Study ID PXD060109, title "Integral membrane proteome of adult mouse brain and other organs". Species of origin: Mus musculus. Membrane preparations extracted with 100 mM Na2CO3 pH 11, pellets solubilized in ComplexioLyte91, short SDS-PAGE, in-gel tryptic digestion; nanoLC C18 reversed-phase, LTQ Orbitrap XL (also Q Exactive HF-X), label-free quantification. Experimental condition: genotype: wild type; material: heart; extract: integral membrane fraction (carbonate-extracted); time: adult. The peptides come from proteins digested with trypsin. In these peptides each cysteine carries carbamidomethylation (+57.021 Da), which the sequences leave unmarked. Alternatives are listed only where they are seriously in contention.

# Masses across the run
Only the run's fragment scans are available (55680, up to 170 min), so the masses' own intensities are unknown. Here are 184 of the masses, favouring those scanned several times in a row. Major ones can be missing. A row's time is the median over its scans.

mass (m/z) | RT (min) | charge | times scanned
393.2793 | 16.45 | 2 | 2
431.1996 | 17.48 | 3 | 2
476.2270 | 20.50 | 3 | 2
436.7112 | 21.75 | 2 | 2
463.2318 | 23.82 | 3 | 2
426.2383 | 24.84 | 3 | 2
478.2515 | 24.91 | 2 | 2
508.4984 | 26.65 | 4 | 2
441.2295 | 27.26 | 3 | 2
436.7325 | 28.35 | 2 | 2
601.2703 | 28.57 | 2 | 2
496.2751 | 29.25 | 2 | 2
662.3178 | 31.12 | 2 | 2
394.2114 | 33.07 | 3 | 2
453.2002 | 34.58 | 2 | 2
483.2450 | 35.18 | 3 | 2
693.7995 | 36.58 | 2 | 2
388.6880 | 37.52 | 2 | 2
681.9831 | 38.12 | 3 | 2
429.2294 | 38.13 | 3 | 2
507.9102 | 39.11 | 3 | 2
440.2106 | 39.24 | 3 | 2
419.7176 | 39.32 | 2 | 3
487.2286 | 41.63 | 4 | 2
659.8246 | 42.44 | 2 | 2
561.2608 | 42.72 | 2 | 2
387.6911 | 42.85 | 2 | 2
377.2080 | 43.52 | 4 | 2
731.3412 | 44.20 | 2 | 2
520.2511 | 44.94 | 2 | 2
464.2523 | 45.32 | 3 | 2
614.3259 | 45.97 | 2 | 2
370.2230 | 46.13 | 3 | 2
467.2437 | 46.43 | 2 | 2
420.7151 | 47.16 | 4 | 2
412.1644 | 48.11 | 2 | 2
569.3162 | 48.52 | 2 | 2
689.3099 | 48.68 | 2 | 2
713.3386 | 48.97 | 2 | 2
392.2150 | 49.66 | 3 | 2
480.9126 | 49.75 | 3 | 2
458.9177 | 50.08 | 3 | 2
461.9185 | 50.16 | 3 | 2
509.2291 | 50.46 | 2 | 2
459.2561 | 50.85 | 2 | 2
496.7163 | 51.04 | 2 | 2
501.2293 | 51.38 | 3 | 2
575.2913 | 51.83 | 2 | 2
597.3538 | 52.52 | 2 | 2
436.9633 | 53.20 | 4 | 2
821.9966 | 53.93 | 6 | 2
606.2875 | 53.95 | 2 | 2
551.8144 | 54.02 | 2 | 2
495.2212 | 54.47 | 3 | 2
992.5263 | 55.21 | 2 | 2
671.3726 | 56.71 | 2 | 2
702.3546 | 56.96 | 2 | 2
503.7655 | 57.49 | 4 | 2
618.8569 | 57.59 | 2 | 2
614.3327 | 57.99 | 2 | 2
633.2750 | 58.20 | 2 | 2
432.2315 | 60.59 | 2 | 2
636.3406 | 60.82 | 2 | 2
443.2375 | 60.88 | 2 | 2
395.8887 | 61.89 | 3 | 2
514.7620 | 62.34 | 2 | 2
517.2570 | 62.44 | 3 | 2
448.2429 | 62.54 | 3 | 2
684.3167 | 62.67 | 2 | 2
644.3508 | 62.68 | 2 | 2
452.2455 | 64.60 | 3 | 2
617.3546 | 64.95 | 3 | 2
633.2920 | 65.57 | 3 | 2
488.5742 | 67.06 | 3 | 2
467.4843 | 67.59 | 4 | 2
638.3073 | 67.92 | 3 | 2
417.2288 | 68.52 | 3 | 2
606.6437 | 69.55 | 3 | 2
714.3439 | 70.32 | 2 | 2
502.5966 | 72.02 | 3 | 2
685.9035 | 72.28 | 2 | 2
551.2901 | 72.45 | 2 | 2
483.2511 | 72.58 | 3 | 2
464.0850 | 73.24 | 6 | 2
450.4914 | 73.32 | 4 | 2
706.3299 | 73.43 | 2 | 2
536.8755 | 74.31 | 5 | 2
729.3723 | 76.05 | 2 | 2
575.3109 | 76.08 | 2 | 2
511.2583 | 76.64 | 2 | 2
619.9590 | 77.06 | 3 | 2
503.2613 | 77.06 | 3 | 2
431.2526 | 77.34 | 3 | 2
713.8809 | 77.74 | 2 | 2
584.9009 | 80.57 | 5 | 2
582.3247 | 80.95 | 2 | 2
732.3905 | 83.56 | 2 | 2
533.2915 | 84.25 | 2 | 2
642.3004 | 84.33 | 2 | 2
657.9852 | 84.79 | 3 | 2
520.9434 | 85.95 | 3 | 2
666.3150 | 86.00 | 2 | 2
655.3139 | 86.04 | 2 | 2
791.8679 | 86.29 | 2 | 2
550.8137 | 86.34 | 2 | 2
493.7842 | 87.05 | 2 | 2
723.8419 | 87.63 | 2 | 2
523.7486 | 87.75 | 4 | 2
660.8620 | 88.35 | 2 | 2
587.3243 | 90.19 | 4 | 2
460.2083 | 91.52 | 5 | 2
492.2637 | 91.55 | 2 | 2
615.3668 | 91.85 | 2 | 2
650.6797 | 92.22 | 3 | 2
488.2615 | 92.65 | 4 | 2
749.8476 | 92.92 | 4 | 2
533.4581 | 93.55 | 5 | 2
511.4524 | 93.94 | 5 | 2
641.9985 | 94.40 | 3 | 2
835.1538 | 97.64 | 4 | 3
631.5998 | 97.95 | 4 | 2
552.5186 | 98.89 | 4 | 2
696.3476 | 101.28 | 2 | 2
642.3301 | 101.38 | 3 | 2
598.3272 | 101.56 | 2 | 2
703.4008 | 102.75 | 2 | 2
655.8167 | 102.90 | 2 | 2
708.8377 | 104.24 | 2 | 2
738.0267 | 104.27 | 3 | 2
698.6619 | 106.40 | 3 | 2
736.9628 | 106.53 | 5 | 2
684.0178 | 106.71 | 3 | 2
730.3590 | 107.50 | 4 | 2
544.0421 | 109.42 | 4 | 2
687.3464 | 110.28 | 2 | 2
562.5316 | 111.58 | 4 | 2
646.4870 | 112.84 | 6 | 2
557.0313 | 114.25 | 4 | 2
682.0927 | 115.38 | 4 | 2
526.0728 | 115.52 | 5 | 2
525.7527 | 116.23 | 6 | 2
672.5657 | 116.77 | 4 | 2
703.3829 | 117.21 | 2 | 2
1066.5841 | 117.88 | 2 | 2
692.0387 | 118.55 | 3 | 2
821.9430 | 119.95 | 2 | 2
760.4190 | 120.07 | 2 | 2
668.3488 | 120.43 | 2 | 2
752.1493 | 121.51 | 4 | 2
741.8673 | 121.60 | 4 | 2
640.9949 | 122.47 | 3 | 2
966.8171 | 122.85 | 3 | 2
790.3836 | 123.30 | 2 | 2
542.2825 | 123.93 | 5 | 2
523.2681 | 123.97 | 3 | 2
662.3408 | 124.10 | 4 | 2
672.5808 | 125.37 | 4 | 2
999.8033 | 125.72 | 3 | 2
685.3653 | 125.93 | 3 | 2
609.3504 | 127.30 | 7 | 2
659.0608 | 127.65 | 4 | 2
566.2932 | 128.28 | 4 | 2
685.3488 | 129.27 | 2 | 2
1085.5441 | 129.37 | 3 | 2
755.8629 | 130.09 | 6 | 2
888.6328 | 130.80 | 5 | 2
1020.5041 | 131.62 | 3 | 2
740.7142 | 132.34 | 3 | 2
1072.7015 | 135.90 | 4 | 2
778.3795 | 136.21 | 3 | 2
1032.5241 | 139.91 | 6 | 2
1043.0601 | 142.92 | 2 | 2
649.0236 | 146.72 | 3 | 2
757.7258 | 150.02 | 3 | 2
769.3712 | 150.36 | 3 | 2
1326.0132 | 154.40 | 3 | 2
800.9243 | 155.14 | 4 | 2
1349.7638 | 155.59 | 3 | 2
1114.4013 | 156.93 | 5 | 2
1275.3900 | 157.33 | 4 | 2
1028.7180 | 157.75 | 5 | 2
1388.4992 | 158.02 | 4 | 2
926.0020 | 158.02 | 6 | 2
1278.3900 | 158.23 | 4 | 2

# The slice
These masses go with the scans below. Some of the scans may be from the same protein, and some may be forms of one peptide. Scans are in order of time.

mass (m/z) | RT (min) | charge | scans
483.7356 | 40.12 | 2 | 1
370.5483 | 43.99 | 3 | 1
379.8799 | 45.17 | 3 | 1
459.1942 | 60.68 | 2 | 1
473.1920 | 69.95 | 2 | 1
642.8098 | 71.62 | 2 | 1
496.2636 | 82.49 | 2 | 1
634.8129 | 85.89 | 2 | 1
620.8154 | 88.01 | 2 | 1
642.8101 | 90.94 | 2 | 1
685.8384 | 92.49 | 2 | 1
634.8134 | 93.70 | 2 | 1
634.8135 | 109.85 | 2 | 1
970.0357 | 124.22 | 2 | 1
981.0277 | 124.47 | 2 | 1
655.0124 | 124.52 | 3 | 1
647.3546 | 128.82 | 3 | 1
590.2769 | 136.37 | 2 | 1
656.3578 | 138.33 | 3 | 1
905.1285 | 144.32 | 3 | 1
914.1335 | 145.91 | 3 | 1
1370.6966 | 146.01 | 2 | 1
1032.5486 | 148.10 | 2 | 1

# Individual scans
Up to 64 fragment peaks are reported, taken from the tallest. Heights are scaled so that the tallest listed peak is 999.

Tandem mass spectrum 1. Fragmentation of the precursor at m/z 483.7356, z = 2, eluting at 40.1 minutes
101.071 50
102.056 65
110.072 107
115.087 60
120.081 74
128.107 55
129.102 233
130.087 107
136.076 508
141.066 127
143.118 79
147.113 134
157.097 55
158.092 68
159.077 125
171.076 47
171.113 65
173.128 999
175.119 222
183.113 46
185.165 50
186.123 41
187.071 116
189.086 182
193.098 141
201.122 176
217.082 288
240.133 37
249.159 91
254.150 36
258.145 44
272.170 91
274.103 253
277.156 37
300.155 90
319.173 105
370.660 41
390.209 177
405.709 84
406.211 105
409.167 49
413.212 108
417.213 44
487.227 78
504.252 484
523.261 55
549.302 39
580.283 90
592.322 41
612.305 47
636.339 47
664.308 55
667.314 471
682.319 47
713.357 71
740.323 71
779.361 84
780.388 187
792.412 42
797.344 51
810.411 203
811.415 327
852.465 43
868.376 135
Ion assignments:
- 136.076: Imm-Y
- 504.252: y(5)
- 667.314: y(6)
- 175.119: y(1)
- 390.209: y(4)
- 159.077: a(2)
- 187.071: b(2)
- 319.173: y(3)
- 300.155: b(3)
- 487.227: y(5)-NH3
- 158.092: y(1)-NH3
Peptide: ADLYNASGR
ID confidence: very high, 99%

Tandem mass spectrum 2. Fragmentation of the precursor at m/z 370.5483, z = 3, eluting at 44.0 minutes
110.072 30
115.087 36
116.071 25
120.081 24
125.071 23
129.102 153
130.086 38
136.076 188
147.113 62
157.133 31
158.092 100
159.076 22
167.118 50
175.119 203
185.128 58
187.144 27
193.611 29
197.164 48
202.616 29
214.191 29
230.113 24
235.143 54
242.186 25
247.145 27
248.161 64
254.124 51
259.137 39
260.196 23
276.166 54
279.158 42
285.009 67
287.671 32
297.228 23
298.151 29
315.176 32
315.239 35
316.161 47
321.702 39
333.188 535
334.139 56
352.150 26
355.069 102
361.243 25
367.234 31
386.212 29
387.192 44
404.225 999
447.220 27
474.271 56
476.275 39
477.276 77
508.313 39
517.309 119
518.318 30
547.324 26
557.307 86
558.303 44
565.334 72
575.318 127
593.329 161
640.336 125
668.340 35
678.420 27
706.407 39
Ion assignments:
- 404.225: y(4)
- 333.188: y(3)
- 175.119: y(1)
- 136.076: Imm-Y
- 593.329: b(5)
- 575.318: b(5)-H2O
- 517.309: y(5)
- 158.092: y(1)-NH3
- 565.334: a(5)
- 185.128: int(LA)
- 334.139: int(YST-H2O)
- 474.271: b(4)-H2O
- 276.166: y(2)
- 316.161: y(3)-NH3
- 706.407: b(6)
- 259.137: y(2)-NH3
- 315.176: y(3)-H2O
- 157.133: int(LA-CO)
- 214.191: a(2)
- 202.616: y(4)++
- 193.611: y(4)-H2O++
- 386.212: y(4)-H2O
- 678.420: a(6)
- 352.150: int(YST)
- 242.186: b(2)
- 230.113: int(AGT)
- 159.076: int(GT)
Peptide: KIYSTLAGTR
ID confidence: very high, 99%

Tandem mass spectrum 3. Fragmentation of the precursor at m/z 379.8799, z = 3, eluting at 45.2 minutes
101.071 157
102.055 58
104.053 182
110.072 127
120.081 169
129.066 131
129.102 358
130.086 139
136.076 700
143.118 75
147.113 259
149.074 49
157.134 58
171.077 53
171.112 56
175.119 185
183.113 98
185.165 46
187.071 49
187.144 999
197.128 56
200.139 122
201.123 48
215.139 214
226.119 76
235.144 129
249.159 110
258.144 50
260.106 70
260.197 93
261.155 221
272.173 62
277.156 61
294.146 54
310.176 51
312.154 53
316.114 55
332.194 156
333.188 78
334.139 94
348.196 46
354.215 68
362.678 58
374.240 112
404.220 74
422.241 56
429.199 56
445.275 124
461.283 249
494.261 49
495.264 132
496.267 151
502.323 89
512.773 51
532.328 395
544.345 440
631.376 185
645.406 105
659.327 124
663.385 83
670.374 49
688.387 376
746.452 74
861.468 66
Ion assignments:
- 136.076: Imm-Y
- 532.328: y(5)
- 129.102: y(1)-H2O
- 147.113: y(1)
- 461.283: y(4)
- 496.267: b(9)++
- 130.086: y(1)-NH3
- 659.327: b(6)-H2O
- 249.159: a(2)
- 645.406: y(6)
- 746.452: y(7)
- 861.468: y(8)
- 277.156: b(2)
- 422.241: y(8)-H2O++
- 512.773: y(9)++
Peptide: IYS[+27.9949]TLAGTRK
ID confidence: high, 85%

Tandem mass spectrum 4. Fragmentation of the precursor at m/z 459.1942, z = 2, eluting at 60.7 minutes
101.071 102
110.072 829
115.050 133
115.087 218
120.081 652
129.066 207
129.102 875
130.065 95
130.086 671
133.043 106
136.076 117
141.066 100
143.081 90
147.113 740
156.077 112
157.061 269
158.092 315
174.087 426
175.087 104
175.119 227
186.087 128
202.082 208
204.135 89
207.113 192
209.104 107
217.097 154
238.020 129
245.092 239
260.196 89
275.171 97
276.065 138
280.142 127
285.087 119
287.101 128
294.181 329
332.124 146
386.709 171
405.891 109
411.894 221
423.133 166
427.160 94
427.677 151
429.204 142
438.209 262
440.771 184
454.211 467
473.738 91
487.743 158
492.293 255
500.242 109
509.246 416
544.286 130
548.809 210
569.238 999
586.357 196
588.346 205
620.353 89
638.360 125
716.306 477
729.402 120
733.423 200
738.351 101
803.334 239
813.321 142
Ion assignments:
- 569.238: y(4)
- 129.102: y(1)-H2O
- 147.113: y(1)
- 130.086: y(1)-NH3
- 120.081: Imm-F
- 716.306: y(5)
- 454.211: y(3)
- 174.087: a(2)
- 294.181: y(2)
- 803.334: y(6)
- 202.082: b(2)
- 423.133: int(FDC)
- 332.124: b(3)-NH3
- 133.043: Imm-C(cam)
Peptide: NSFDCFK
ID confidence: very high, 99%

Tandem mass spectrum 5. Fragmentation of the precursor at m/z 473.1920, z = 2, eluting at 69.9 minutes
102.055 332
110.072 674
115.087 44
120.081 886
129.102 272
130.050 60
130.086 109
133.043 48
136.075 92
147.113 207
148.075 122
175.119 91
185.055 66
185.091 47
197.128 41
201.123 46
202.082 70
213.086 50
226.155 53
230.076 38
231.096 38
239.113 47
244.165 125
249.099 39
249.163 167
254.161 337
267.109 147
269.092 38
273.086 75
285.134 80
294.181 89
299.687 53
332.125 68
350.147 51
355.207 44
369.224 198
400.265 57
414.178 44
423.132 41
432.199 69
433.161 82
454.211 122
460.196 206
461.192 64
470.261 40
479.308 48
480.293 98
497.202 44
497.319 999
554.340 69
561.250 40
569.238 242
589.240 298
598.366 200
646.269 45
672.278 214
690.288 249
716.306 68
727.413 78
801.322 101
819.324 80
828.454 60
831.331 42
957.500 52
Against scan 4, this peptide measures about 28.00 Da heavier. Shared peaks include scan 4's y(1), y(2), y(3), y(4) and y(5). Moved by the same mass: scan 4's b(2) to 230.076, y(6) to 831.331.
Ion assignments:
- 120.081: Imm-F
- 129.102: y(1)-H2O
- 569.238: y(4)
- 147.113: y(1)
- 454.211: y(3)
- 130.086: y(1)-NH3
- 294.181: y(2)
- 202.082: a(2)
- 716.306: y(5)
- 350.147: y(5)-NH3++
- 133.043: Imm-C(cam)
- 831.331: y(6)
- 423.132: int(FDC)
- 230.076: b(2)
Peptide: NS[+27.9949]FDCFK
ID confidence: low, 55%
Next best: [+27.9949]-NSFDCFK (very low, 20%)

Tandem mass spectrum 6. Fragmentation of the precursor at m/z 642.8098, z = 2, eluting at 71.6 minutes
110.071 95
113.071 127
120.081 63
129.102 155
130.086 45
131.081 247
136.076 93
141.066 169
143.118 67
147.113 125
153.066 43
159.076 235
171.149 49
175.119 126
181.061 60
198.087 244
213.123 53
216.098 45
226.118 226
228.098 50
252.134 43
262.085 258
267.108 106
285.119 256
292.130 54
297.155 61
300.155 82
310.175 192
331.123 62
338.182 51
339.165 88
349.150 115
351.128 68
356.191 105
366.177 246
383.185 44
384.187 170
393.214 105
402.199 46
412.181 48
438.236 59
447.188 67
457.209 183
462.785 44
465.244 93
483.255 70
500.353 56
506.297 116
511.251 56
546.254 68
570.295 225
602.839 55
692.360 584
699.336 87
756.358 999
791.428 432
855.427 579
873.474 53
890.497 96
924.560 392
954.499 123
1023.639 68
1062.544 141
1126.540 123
Ion assignments:
- 756.358: y(6)
- 692.360: y(6)-CH4SO
- 855.427: y(7)
- 791.428: y(7)-CH4SO
- 131.081: a(2)
- 198.087: b(3)-H2O
- 159.076: b(2)
- 570.295: y(4)
- 310.175: y(2)
- 457.209: y(3)
- 141.066: b(2)-H2O
- 129.102: y(1)-H2O
- 1062.544: y(10)-CH4SO
- 147.113: y(1)
- 1126.540: y(10)
- 954.499: y(8)
- 506.297: y(4)-CH4SO
- 393.214: y(3)-CH4SO
- 890.497: y(8)-CH4SO
- 136.076: Imm-Y
- 699.336: y(5)
- 300.155: int(GEL)
- 447.188: int(GELM[+15.9949])
- 331.123: b(4)
- 511.251: b(6)-H2O
- 412.181: b(5)-H2O
- 130.086: y(1)-NH3
- 216.098: b(3)
Peptide: GTGS[+27.9949]VVGELM[+15.9949]YK
ID confidence: high, 90%

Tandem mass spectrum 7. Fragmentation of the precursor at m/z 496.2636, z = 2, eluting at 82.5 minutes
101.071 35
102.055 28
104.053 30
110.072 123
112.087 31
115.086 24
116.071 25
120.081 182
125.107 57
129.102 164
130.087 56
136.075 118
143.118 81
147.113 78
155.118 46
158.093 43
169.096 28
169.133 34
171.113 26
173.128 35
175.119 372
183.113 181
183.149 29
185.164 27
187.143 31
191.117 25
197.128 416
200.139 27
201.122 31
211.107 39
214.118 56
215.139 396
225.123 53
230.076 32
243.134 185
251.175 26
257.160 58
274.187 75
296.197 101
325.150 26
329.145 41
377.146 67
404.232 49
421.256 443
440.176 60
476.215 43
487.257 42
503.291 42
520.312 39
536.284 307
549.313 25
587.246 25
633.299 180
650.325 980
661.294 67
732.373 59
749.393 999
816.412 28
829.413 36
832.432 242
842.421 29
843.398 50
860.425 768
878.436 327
Ion assignments:
- 749.393: y(6)
- 650.325: y(5)
- 860.425: y(7)-H2O
- 421.256: y(3)
- 215.139: a(2)
- 175.119: y(1)
- 878.436: y(7)
- 536.284: y(4)
- 243.134: b(2)
- 120.081: Imm-F
- 633.299: y(5)-NH3
- 274.187: y(2)
- 377.146: int(NDF)
- 732.373: y(6)-NH3
- 257.160: y(2)-NH3
- 214.118: int(VN)
- 225.123: b(2)-H2O
- 404.232: y(3)-NH3
- 476.215: int(VNDF)
- 158.093: y(1)-NH3
- 487.257: p-H2O++
- 329.145: int(VND)
- 230.076: int(ND)
- 112.087: Imm-R-NH3
Peptide: LT[+27.9949]VNDFVR
ID confidence: moderate, 65%
Next best: [+27.9949]-LTVNDFVR (very low, 20%)

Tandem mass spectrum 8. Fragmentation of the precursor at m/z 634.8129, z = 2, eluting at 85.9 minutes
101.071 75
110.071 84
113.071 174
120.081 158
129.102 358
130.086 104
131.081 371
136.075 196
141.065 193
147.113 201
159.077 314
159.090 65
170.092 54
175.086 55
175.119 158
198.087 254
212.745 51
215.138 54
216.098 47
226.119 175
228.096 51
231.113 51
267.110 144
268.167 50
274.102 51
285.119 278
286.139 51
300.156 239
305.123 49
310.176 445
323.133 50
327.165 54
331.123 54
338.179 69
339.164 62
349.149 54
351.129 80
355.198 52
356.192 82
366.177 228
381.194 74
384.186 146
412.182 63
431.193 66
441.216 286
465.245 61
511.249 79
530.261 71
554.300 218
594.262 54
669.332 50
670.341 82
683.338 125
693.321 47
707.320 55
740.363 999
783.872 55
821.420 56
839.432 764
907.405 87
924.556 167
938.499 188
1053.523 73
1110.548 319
Compared with scan 6, this peptide measures about 15.99 Da lighter. The peaks in common include scan 6's b(2), b(3), b(4), y(1) and y(2). Moved by the same mass: that scan's y(3) to 441.216, y(4) to 554.300, y(5) to 683.338, y(6) to 740.363, y(7) to 839.432.
Ion assignments:
- 740.363: y(6)
- 839.432: y(7)
- 310.176: y(2)
- 131.081: a(2)
- 129.102: y(1)-H2O
- 1110.548: y(10)
- 159.077: b(2)
- 441.216: y(3)
- 198.087: b(3)-H2O
- 300.156: int(GEL)
- 554.300: y(4)
- 147.113: y(1)
- 136.075: Imm-Y
- 141.065: b(2)-H2O
- 938.499: y(8)
- 683.338: y(5)
- 130.086: y(1)-NH3
- 511.249: b(6)-H2O
- 1053.523: y(9)
- 431.193: int(GELM)
- 412.182: b(5)-H2O
- 821.420: y(7)-H2O
- 331.123: b(4)
- 286.139: int(VGE)
- 274.102: int(TGS[+27.9949])
- 216.098: b(3)
Peptide: GTGS[+27.9949]VVGELMYK
ID confidence: high, 90%

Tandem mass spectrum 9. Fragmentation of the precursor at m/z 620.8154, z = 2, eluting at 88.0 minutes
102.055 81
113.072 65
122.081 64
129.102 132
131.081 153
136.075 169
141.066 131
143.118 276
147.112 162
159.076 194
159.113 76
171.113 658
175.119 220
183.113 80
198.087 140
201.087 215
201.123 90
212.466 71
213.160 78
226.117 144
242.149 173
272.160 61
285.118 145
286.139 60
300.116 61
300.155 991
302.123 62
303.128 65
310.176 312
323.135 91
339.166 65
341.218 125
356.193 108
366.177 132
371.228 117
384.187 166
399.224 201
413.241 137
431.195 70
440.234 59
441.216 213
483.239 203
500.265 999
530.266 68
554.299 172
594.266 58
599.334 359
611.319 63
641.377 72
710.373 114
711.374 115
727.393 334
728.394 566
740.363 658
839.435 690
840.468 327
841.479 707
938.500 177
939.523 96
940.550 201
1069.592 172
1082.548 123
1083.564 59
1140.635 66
Relative to scan 8, the neutral mass is about 28.00 Da lighter. Recurring here: scan 8's b(2), y(1), y(2), y(3), y(4), y(6), y(7) and y(8). Moved by the same mass: that scan's b(4) to 303.128, y(10) to 1082.548.
Ion assignments:
- 839.435: y(7)
- 740.363: y(6)
- 310.176: y(2)
- 441.216: y(3)
- 159.076: b(2)
- 938.500: y(8)
- 554.299: y(4)
- 136.075: Imm-Y
- 384.187: b(5)-H2O
- 147.112: y(1)
- 131.081: a(2)
- 285.118: b(4)-H2O
- 198.087: b(3)-H2O
- 129.102: y(1)-H2O
- 141.066: b(2)-H2O
- 1082.548: y(10)
- 102.055: Imm-E
- 431.195: int(GELM)
- 303.128: b(4)
- 286.139: int(VGE)
Peptide: GTGSVVGELMYK
ID confidence: very high, 99%
Looks chimeric with: VAEVLQVPPMR (2+), giving b(2) 171.113, y(1) 175.119, b(3) 300.155, b(4) 399.224, y(4) 500.265, y(5) 599.334, y(6) 727.393

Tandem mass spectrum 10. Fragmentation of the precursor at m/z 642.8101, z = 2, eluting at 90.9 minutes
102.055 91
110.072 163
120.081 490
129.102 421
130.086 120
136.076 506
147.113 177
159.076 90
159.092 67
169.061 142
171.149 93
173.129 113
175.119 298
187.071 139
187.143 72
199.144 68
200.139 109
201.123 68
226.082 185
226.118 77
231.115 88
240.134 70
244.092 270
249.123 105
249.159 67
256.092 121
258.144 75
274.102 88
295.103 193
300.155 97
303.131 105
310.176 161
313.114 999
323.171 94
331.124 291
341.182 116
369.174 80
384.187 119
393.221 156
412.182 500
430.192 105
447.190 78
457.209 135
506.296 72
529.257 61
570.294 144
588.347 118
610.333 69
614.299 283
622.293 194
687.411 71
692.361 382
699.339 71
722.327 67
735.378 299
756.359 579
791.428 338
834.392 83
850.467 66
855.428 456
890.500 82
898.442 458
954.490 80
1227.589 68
Ion assignments:
- 313.114: b(4)-H2O
- 756.359: y(6)
- 136.076: Imm-Y
- 412.182: b(5)-H2O
- 855.428: y(7)
- 129.102: y(1)-H2O
- 692.361: y(6)-CH4SO
- 791.428: y(7)-CH4SO
- 331.124: b(4)
- 244.092: b(3)
- 226.082: b(3)-H2O
- 147.113: y(1)
- 310.176: y(2)
- 570.294: y(4)
- 169.061: b(2)-H2O
- 187.071: b(2)
- 457.209: y(3)
- 130.086: y(1)-NH3
- 303.131: a(4)
- 430.192: b(5)
- 300.155: int(GEL)
- 171.149: int(VV-CO)
- 102.055: Imm-E
- 159.076: a(2)
- 890.500: y(8)-CH4SO
- 954.490: y(8)
- 447.190: int(GELM[+15.9949])
- 506.296: y(4)-CH4SO
- 699.339: y(5)
- 199.144: int(VV)
- 529.257: b(6)
Peptide: [+27.9949]-GTGSVVGELM[+15.9949]YK
ID confidence: low, 45%
Next best: GT[+27.9949]GSVVGELM[+15.9949]YK (low, 45%)

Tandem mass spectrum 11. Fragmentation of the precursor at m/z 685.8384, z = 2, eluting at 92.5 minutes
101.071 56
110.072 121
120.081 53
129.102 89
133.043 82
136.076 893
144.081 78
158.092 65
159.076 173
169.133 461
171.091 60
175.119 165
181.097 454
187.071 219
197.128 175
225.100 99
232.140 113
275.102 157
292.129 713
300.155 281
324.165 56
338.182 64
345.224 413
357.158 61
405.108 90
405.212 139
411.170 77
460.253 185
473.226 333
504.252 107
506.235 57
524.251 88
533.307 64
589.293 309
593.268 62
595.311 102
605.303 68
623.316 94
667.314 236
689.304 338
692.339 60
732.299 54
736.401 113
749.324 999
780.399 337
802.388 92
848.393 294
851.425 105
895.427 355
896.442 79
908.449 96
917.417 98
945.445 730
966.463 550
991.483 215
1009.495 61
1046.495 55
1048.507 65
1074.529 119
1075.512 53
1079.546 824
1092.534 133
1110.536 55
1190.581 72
Against scan 1, this peptide measures about 404.21 Da heavier. Shared peaks include that scan's y(1), y(5) and y(6).
Ion assignments:
- 136.076: Imm-Y
- 1079.546: y(10)
- 292.129: b(2)
- 966.463: y(9)
- 895.427: y(8)
- 780.399: y(7)
- 300.155: int(LAD)
- 667.314: y(6)
- 175.119: y(1)
- 275.102: b(2)-NH3
- 405.212: b(3)
- 232.140: y(2)
- 504.252: y(5)
- 1190.581: y(11)-NH3
- 158.092: y(1)-NH3
- 101.071: Imm-Q
Peptide: YQLADLYNASGR
ID confidence: very high, 99%

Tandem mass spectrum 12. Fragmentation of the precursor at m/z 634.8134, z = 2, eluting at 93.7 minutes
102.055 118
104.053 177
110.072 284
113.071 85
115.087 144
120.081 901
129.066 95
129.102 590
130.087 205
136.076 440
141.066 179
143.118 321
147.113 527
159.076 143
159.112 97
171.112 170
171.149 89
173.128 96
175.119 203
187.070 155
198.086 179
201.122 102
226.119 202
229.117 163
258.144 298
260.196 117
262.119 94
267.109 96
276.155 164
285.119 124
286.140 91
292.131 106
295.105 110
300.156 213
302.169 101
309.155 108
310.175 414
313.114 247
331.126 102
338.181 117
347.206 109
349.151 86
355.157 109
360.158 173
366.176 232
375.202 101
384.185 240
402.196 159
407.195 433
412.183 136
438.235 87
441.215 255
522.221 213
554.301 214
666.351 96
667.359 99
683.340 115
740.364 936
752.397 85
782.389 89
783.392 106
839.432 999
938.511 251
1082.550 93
The same precursor as scan 8, but 8 min later. Recurring here: scan 8's y(1), y(2), y(3), y(4), y(5), y(6), y(7) and y(8).
Ion assignments:
- 839.432: y(7)
- 740.364: y(6)
- 129.102: y(1)-H2O
- 147.113: y(1)
- 136.076: Imm-Y
- 310.175: y(2)
- 441.215: y(3)
- 938.511: y(8)
- 313.114: b(4)-H2O
- 554.301: y(4)
- 300.156: int(GEL)
- 130.087: y(1)-NH3
- 198.086: b(3)-H2O
- 141.066: b(2)-H2O
- 104.053: Imm-M
- 187.070: int(GE)
- 159.076: b(2)
- 412.183: b(5)-H2O
- 102.055: Imm-E
- 683.340: y(5)
- 331.126: b(4)
- 286.140: int(VGE)
Peptide: GTGS[+27.9949]VVGELMYK
ID confidence: moderate, 70%
Next best: [+27.9949]-GTGSVVGELMYK (very low, 15%)

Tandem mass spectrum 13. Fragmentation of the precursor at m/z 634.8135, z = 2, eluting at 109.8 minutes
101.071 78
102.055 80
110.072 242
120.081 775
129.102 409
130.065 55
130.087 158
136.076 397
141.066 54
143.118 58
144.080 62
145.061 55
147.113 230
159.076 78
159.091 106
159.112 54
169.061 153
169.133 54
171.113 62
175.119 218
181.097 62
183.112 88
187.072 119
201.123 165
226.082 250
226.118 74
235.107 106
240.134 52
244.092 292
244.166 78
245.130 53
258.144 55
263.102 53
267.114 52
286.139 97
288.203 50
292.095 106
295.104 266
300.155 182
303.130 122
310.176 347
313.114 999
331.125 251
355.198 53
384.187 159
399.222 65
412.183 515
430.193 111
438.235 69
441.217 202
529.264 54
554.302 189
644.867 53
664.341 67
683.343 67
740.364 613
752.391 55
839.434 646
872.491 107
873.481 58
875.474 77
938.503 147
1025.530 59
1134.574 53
Same precursor as scan 8, but 24 min later. A modification may sit on another residue here, which would move the fragments between the two sites. Recurring here: scan 8's y(1), y(2), y(3), y(4), y(5), y(6), y(7) and y(8).
Ion assignments:
- 313.114: b(4)-H2O
- 839.434: y(7)
- 740.364: y(6)
- 412.183: b(5)-H2O
- 129.102: y(1)-H2O
- 136.076: Imm-Y
- 310.176: y(2)
- 244.092: b(3)
- 331.125: b(4)
- 226.082: b(3)-H2O
- 147.113: y(1)
- 441.217: y(3)
- 554.302: y(4)
- 300.155: int(GEL)
- 130.087: y(1)-NH3
- 169.061: b(2)-H2O
- 938.503: y(8)
- 303.130: a(4)
- 187.072: b(2)
- 430.193: b(5)
- 286.139: int(VGE)
- 102.055: Imm-E
- 159.076: a(2)
- 683.343: y(5)
- 399.222: int(VGEL)
- 1025.530: y(9)
- 145.061: int(GS)
- 529.264: b(6)
- 245.130: int(LM)
Peptide: [+27.9949]-GTGSVVGELMYK
ID confidence: moderate, 80%
Next best: GT[+27.9949]GSVVGELMYK (very low, 5%)

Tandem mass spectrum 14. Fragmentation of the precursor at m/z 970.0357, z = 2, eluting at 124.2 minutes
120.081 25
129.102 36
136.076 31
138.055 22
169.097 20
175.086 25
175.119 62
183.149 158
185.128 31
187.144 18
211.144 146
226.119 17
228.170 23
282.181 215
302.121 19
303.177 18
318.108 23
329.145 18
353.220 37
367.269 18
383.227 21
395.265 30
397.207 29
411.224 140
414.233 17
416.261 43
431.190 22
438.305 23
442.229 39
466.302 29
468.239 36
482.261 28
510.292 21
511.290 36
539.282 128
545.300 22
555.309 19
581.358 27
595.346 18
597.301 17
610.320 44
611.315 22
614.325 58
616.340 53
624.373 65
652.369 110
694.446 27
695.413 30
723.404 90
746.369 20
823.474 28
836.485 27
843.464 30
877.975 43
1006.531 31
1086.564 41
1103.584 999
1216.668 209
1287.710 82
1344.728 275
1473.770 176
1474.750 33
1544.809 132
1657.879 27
Ion assignments:
- 1103.584: y(9)
- 1344.728: y(12)
- 282.181: b(3)
- 1216.668: y(10)
- 1473.770: y(13)
- 183.149: int(PL-CO)
- 211.144: int(PL)
- 411.224: int(PLAE)
- 1544.809: y(14)
- 539.282: int(PLAEGA)
- 652.369: b(7)
- 723.404: b(8)
- 1287.710: y(11)
- 624.373: a(7)
- 175.119: y(1)
- 616.340: y(5)
- 416.261: y(3)
- 877.975: y(16)++
- 1086.564: y(9)-NH3
- 442.229: int(AELQ)
- 353.220: int(APLA)
- 136.076: Imm-Y
- 185.128: b(2)
- 1006.531: y(8)
- 395.265: b(4)
- 843.464: y(7)
- 695.413: a(8)
- 466.302: b(5)
- 836.485: b(9)
- 1657.879: y(15)
- 438.305: a(5)
- 545.300: y(4)
- 169.097: int(AP)
- 303.177: y(2)
- 329.145: int(AEGA)
- 367.269: a(4)
- 595.346: b(6)
Peptide: IAPLAEGALPYNLAELQR
ID confidence: very high, 99%

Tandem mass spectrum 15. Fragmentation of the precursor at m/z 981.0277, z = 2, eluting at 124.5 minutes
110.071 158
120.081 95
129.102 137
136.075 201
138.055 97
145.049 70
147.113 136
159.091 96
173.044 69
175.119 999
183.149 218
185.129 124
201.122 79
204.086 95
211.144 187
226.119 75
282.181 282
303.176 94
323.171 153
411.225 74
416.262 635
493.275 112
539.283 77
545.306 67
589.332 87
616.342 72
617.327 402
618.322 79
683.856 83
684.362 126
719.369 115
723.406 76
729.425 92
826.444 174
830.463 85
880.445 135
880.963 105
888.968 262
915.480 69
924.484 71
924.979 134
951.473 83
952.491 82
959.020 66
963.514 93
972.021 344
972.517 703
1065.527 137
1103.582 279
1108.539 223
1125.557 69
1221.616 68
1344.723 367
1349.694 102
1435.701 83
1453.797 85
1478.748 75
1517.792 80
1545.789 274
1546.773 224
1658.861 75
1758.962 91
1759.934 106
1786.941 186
Against scan 14, this peptide measures about 21.98 Da heavier. Recurring here: that scan's b(3), y(1), y(2), y(3), y(4), y(5), y(9) and y(12). Moved by the same mass, divided by the ion's charge: scan 14's b(6) to 617.327, y(16)++ to 888.968.
Ion assignments:
- 175.119: y(1)
- 972.517: p-NH3++
- 416.262: y(3)
- 617.327: b(6)
- 1344.723: y(12)
- 972.021: p-H2O++
- 282.181: b(3)
- 1103.582: y(9)
- 1545.789: b(15)
- 888.968: y(16)++
- 183.149: int(PL-CO)
- 136.075: Imm-Y
- 211.144: int(PL)
- 1786.941: b(17)
- 826.444: y(7)-NH3
- 880.445: y(16)-NH3++
- 924.979: y(17)++ M+1
- 185.129: b(2)
- 303.176: y(2)
- 729.425: y(6)
- 589.332: a(6)
- 1517.792: a(15)
- 1658.861: b(16)
- 616.342: y(5)
- 924.484: y(17)++
- 915.480: y(17)-H2O++
- 545.306: y(4)
Peptide: IAPLAEGALPYNLAELQR plus a sodium ion in place of a proton (+21.982 Da), site not determined
ID confidence: high, 90%

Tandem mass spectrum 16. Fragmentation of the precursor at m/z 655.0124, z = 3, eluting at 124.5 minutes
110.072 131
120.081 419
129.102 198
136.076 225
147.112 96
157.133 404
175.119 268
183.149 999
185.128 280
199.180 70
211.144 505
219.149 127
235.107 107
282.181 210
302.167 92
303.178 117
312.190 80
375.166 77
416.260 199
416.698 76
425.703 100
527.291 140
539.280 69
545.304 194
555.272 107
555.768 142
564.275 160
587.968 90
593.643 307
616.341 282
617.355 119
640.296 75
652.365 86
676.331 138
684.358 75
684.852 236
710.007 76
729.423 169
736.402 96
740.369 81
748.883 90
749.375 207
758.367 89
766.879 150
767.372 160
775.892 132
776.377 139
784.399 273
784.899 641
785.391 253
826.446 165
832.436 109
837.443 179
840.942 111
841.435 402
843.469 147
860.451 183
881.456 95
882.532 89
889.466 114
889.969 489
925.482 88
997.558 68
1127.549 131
Ion assignments: no ion series assigned
Peptide: none found

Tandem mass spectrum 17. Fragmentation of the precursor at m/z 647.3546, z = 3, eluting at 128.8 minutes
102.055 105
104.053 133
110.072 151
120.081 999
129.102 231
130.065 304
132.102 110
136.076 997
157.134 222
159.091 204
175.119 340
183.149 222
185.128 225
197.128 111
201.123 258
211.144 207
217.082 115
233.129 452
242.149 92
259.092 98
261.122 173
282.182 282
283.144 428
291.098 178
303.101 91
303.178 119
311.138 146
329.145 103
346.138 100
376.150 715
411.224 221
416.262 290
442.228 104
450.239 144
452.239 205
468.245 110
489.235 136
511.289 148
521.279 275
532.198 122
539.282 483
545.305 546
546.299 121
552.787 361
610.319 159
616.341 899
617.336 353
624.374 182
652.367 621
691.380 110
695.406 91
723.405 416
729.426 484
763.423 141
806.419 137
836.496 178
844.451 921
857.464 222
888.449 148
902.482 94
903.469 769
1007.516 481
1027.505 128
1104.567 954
Compared with scan 14, the neutral mass is about 0.99 Da heavier. Shared peaks include that scan's b(7), b(8), b(9), y(1), y(2), y(3), y(4) and y(5). Shifted by that mass: scan 14's y(7) to 844.451, y(8) to 1007.516, y(9) to 1104.567.
Ion assignments:
- 136.076: Imm-Y
- 1104.567: y(9)
- 844.451: y(7)
- 616.341: y(5)
- 376.150: int(PYN[+0.9840])
- 652.367: b(7)
- 545.305: y(4)
- 729.426: y(6)
- 539.282: int(PLAEGA)
- 1007.516: y(8)
- 233.129: int(PY-CO)
- 723.405: b(8)
- 552.787: y(9)++
- 175.119: y(1)
- 416.262: y(3)
- 282.182: b(3)
- 185.128: b(2)
- 183.149: int(PL-CO)
- 157.134: a(2)
- 411.224: int(PLAE)
- 211.144: int(PL)
- 624.374: a(7)
- 836.496: b(9)
- 261.122: int(PY)
- 489.235: int(LPYN[+0.9840])
- 303.178: y(2)
- 468.245: int(PLAEG)
- 102.055: Imm-E
- 442.228: int(AELQ)
- 329.145: int(AEGA)
- 242.149: int(LQ)
- 695.406: a(8)
Peptide: IAPLAEGALPYN[+0.9840]LAELQR
ID confidence: very high, 99%

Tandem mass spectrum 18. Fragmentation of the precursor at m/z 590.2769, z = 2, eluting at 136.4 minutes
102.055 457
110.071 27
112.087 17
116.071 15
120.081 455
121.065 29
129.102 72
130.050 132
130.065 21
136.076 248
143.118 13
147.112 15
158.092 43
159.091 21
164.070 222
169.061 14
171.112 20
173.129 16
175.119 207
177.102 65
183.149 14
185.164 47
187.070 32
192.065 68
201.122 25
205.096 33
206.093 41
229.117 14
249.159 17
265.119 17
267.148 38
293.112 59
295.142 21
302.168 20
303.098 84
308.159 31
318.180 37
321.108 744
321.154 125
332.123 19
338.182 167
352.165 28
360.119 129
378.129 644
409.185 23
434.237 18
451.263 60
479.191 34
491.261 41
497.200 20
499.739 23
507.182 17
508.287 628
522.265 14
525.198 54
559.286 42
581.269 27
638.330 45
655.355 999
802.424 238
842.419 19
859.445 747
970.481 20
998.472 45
Ion assignments:
- 655.355: y(5)
- 859.445: y(7)
- 321.108: b(2)
- 378.129: b(3)
- 508.287: y(4)
- 102.055: Imm-E
- 120.081: Imm-F
- 136.076: Imm-Y
- 802.424: y(6)
- 164.070: a(1)
- 175.119: y(1)
- 338.182: y(2)
- 360.119: b(3)-H2O
- 321.154: y(2)-NH3
- 303.098: b(2)-H2O
- 192.065: b(1)
- 177.102: int(GF-CO)
- 451.263: y(3)
- 293.112: a(2)
- 525.198: b(4)
- 638.330: y(5)-NH3
- 158.092: y(1)-NH3
- 491.261: y(4)-NH3
- 267.148: int(FF-CO)
- 318.180: int(FGL)
- 205.096: int(GF)
- 187.070: int(EG)
- 352.165: int(GFF)
- 581.269: p-H2O++
- 409.185: int(GFFG)
- 295.142: int(FF)
- 171.112: int(GL)
- 970.481: y(8)-H2O
- 497.200: a(4)
- 842.419: y(7)-NH3
- 434.237: y(3)-NH3
- 112.087: Imm-R-NH3
- 507.182: b(4)-H2O
- 169.061: int(EG-H2O)
- 143.118: int(GL-CO)
Peptide: [+27.9949]-YEGFFGLYR
ID confidence: high, 85%

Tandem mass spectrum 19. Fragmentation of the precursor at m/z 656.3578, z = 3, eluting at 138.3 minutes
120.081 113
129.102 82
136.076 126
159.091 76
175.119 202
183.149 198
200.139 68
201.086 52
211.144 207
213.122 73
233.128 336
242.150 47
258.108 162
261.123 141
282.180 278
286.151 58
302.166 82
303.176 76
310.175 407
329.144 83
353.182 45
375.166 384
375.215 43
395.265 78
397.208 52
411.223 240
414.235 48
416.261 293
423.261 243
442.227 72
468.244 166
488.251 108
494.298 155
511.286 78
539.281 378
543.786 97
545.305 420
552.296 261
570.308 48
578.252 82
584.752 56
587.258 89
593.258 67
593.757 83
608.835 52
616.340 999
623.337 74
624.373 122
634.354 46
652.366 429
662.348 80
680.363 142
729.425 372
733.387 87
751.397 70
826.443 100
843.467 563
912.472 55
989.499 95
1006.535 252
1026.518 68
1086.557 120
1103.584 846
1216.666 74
Relative to scan 14, the neutral mass is about 27.99 Da heavier. The peaks in common include that scan's y(2), y(3), y(4), y(5), y(7), y(8), y(9) and y(10). Moved by the same mass: that scan's b(2) to 213.122, b(3) to 310.175, b(4) to 423.261, b(5) to 494.298, b(6) to 623.337.
Ion assignments:
- 616.340: y(5)
- 1103.584: y(9)
- 843.467: y(7)
- 652.366: a(7)
- 545.305: y(4)
- 310.175: b(3)
- 375.166: int(PYN)
- 539.281: int(PLAEGA)
- 729.425: y(6)
- 233.128: int(PY-CO)
- 416.261: y(3)
- 282.180: a(3)
- 552.296: y(9)++
- 1006.535: y(8)
- 423.261: b(4)
- 411.223: int(PLAE)
- 211.144: int(PL)
- 175.119: y(1)
- 183.149: int(PL-CO)
- 468.244: int(PLAEG)
- 258.108: int(AEG)
- 494.298: b(5)
- 680.363: b(7)
- 261.123: int(PY)
- 136.076: Imm-Y
- 1086.557: y(9)-NH3
- 488.251: int(LPYN)
- 826.443: y(7)-NH3
- 543.786: y(9)-NH3++
- 989.499: y(8)-NH3
- 733.387: b(8)-H2O
- 329.144: int(AEGA)
- 662.348: b(7)-H2O
- 395.265: a(4)
- 303.176: y(2)
- 623.337: b(6)
- 1216.666: y(10)
- 213.122: b(2)
- 442.227: int(AELQ)
- 751.397: b(8)
- 286.151: y(2)-NH3
- 201.086: int(AE)
- 608.835: y(10)++
- 242.150: int(LQ)
Peptide: [+27.9949]-IAPLAEGALPYNLAELQR
ID confidence: high, 90%

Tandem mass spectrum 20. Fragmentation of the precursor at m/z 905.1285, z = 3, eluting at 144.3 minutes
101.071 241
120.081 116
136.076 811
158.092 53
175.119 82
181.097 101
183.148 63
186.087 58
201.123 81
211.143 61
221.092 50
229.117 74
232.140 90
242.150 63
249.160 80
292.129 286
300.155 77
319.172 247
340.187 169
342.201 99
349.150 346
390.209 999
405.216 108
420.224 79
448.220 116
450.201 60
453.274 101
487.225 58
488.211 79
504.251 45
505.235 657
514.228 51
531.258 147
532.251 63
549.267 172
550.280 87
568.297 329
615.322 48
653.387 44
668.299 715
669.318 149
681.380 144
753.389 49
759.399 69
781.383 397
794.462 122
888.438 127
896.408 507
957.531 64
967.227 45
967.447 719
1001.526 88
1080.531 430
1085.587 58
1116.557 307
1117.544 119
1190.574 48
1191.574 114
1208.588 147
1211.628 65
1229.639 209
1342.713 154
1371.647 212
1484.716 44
Against scan 1, this peptide measures about 1746.91 Da heavier. Shared peaks include that scan's y(1), y(3) and y(4).
Ion assignments:
- 390.209: y(4)
- 136.076: Imm-Y
- 967.447: y(9)
- 668.299: y(6)
- 505.235: y(5)
- 896.408: y(8)
- 1080.531: y(10)
- 781.383: y(7)
- 349.150: b(3)
- 568.297: int(PLEID)
- 1116.557: b(10)
- 292.129: int(YQ)
- 319.172: y(3)
- 101.071: Imm-Q
- 1371.647: y(12)
- 1229.639: b(11)
- 549.267: b(5)
- 340.187: int(PLE)
- 1342.713: b(12)
- 531.258: b(5)-H2O
- 1208.588: y(11)
- 681.380: int(PLEIDI)
- 888.438: b(8)
- 448.220: b(4)
- 342.201: int(IDI)
- 232.140: y(2)
- 1001.526: b(9)
- 175.119: y(1)
- 201.123: int(VT)
- 420.224: a(4)
- 488.211: y(5)-NH3
- 300.155: int(LAD)
- 229.117: int(ID)
- 759.399: b(7)
- 1211.628: b(11)-H2O
- 183.148: int(PL-CO)
- 532.251: y(10)-NH3++
- 242.150: int(QL)
- 211.143: int(PL)
- 186.087: int(GQ)
- 487.225: y(5)-H2O
- 158.092: y(1)-NH3
- 221.092: b(2)
- 1190.574: y(11)-H2O
Peptide: YGQVTPLEIDILYQLADLYN[+0.9840]ASGR
ID confidence: very high, 99%

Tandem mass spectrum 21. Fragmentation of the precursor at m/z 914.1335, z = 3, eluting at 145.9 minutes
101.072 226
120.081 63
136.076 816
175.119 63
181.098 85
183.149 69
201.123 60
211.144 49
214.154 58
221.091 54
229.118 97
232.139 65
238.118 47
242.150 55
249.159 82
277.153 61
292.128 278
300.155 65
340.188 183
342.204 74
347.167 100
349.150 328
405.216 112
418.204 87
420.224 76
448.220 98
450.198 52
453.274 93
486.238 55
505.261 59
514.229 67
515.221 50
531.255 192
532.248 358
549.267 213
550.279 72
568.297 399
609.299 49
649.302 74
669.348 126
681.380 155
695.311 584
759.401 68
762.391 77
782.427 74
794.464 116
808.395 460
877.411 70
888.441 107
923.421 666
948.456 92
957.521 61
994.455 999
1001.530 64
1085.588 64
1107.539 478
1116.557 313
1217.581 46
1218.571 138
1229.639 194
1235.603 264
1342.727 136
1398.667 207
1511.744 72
Relative to scan 20, the neutral mass is about 27.01 Da heavier. Shared peaks include that scan's b(7), b(8), b(9), b(10), b(11), b(12), y(1) and y(2). Moved by the same mass: that scan's y(5) to 532.248, y(6) to 695.311, y(7) to 808.395, y(8) to 923.421, y(9) to 994.455.
Ion assignments:
- 994.455: y(9)
- 136.076: Imm-Y
- 923.421: y(8)
- 695.311: y(6)
- 1107.539: y(10)
- 808.395: y(7)
- 568.297: int(PLEID)
- 532.248: y(5)
- 349.150: b(3)
- 1116.557: b(10)
- 292.128: int(YQ)
- 1235.603: y(11)
- 101.072: Imm-Q
- 549.267: b(5)
- 1398.667: y(12)
- 1229.639: b(11)
- 531.255: b(5)-H2O
- 340.188: int(PLE)
- 681.380: int(PLEIDI)
- 1218.571: y(11)-NH3
- 1342.727: b(12)
- 405.216: int(LYQ)
- 888.441: b(8)
- 347.167: y(3)
- 448.220: b(4)
- 229.118: int(ID)
- 418.204: y(4)
- 249.159: int(LY-CO)
- 420.224: a(4)
- 342.204: int(IDI)
- 1511.744: y(13)
- 183.149: int(PL-CO)
- 759.401: b(7)
- 300.155: int(LAD)
- 232.139: y(2)
- 1001.530: b(9)
- 175.119: y(1)
- 277.153: int(LY)
- 201.123: int(VT)
- 214.154: int(QL-CO)
- 242.150: int(QL)
- 221.091: b(2)
- 515.221: y(5)-NH3
- 609.299: y(11)-H2O++
- 211.144: int(PL)
- 1217.581: y(11)-H2O
Peptide: YGQVTPLEIDILYQLADLYNAS[+27.9949]GR
ID confidence: high, 90%

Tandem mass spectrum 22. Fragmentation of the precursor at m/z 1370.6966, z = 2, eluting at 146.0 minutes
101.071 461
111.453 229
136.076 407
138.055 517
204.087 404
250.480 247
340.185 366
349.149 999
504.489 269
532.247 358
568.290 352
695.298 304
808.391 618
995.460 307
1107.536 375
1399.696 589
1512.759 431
Ion assignments:
- 349.149: b(3)
- 808.391: y(7)
- 101.071: Imm-Q
- 136.076: Imm-Y
- 1107.536: y(10)
- 340.185: int(PLE)
- 532.247: y(5)
Peptide: YGQVTPLEIDILYQLADLYNAS[+27.9949]GR
ID confidence: very low, 35%

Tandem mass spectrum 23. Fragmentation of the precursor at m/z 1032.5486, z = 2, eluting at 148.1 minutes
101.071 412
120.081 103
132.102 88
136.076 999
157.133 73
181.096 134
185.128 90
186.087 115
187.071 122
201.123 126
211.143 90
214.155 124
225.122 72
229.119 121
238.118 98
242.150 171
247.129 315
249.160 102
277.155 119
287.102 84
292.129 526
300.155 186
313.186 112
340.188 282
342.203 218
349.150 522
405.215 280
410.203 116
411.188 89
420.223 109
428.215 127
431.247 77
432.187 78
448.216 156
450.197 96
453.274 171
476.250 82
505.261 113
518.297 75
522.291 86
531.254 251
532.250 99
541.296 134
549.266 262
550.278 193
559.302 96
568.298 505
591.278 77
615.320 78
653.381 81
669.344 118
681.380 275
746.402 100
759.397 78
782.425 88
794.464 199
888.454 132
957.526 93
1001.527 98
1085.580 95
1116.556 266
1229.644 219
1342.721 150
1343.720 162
Compared with scan 20, the neutral mass is about 649.28 Da lighter. Shared peaks include scan 20's b(4), b(5), b(7), b(8), b(9), b(10), b(11) and b(12). Moved by the same mass: that scan's y(7) to 132.102 (y(1) here), y(8) to 247.129 (y(2) here), y(10) to 431.247 (y(4) here), y(11) to 559.302 (y(5) here).
Ion assignments:
- 136.076: Imm-Y
- 349.150: b(3)
- 568.298: int(PLEID)
- 101.071: Imm-Q
- 247.129: y(2)
- 340.188: int(PLE)
- 405.215: int(LYQ)
- 681.380: int(PLEIDI)
- 1116.556: b(10)
- 549.266: b(5)
- 531.254: b(5)-H2O
- 1229.644: b(11)
- 342.203: int(IDI)
- 300.155: y(3)-H2O
- 1343.720: b(12) M+1
- 448.216: b(4)
- 1342.721: b(12)
- 541.296: y(5)-H2O
- 888.454: b(8)
- 428.215: int(QLAD)
- 229.119: y(2)-H2O
- 505.261: int(DILY)
- 313.186: int(QLA)
- 420.223: a(4)
- 532.250: b(5)-NH3
- 1001.527: b(9)
- 559.302: y(5)
- 132.102: y(1)
- 476.250: int(YQLA)
- 759.397: b(7)
- 431.247: y(4)
- 518.297: int(ILYQ)
Peptide: YGQVTPLEIDILYQLADL
ID confidence: very high, 99%

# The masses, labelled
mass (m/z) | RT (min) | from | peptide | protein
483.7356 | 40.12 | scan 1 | ADLYNASGR | Slc25a12
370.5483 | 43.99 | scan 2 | KIYSTLAGTR | Slc25a12
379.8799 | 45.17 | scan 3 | IYS[+27.9949]TLAGTRK | Slc25a12
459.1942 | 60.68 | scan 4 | NSFDCFK | Slc25a12 (or a close relative)
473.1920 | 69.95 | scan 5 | NS[+27.9949]FDCFK (uncertain) | Slc25a12 (or a close relative), if the peptide is right
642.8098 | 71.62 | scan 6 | GTGS[+27.9949]VVGELM[+15.9949]YK | Slc25a12
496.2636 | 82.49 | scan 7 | LT[+27.9949]VNDFVR (site uncertain) | Slc25a12 (or a close relative)
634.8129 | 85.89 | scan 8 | GTGS[+27.9949]VVGELMYK | Slc25a12
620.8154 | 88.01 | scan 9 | GTGSVVGELMYK | Slc25a12
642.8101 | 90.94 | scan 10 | [+27.9949]-GTGSVVGELM[+15.9949]YK (site uncertain) | Slc25a12
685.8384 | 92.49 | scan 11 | YQLADLYNASGR | Slc25a12
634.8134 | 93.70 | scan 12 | GTGS[+27.9949]VVGELMYK (site uncertain) | Slc25a12
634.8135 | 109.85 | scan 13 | [+27.9949]-GTGSVVGELMYK (site uncertain) | Slc25a12
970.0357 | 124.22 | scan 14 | IAPLAEGALPYNLAELQR | Slc25a12
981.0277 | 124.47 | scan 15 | IAPLAEGALPYNLAELQR with a sodium ion in place of a proton (+21.982 Da) (unlocalised) | Slc25a12
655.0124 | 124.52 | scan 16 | unassigned | -
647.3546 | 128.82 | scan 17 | IAPLAEGALPYN[+0.9840]LAELQR | Slc25a12
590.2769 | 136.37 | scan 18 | [+27.9949]-YEGFFGLYR | Slc25a12 (or a close relative)
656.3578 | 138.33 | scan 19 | [+27.9949]-IAPLAEGALPYNLAELQR | Slc25a12
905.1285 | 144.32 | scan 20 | YGQVTPLEIDILYQLADLYN[+0.9840]ASGR | Slc25a12
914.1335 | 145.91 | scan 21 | YGQVTPLEIDILYQLADLYNAS[+27.9949]GR | Slc25a12
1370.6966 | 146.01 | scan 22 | YGQVTPLEIDILYQLADLYNAS[+27.9949]GR (only a guess) | Slc25a12, if the peptide is right
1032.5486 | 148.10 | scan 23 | YGQVTPLEIDILYQLADL | Slc25a12

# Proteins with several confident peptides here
- Scans 1, 2, 3, 4, 6, 7, 8, 9, 10, 11, 12, 13, 14, 15, 17, 18, 19, 20, 21 and 23: 11 peptides of Electrogenic aspartate/glutamate antiporter SLC25A12, mitochondrial (Slc25a12, Q8BH59). These scans cover residues 234-244, 260-283, 292-309, 359-377, 382-390 and 407-414 of its 677 residues. 3 of the peptides could also come from a close relative. Scans 5 and 22 may belong here too.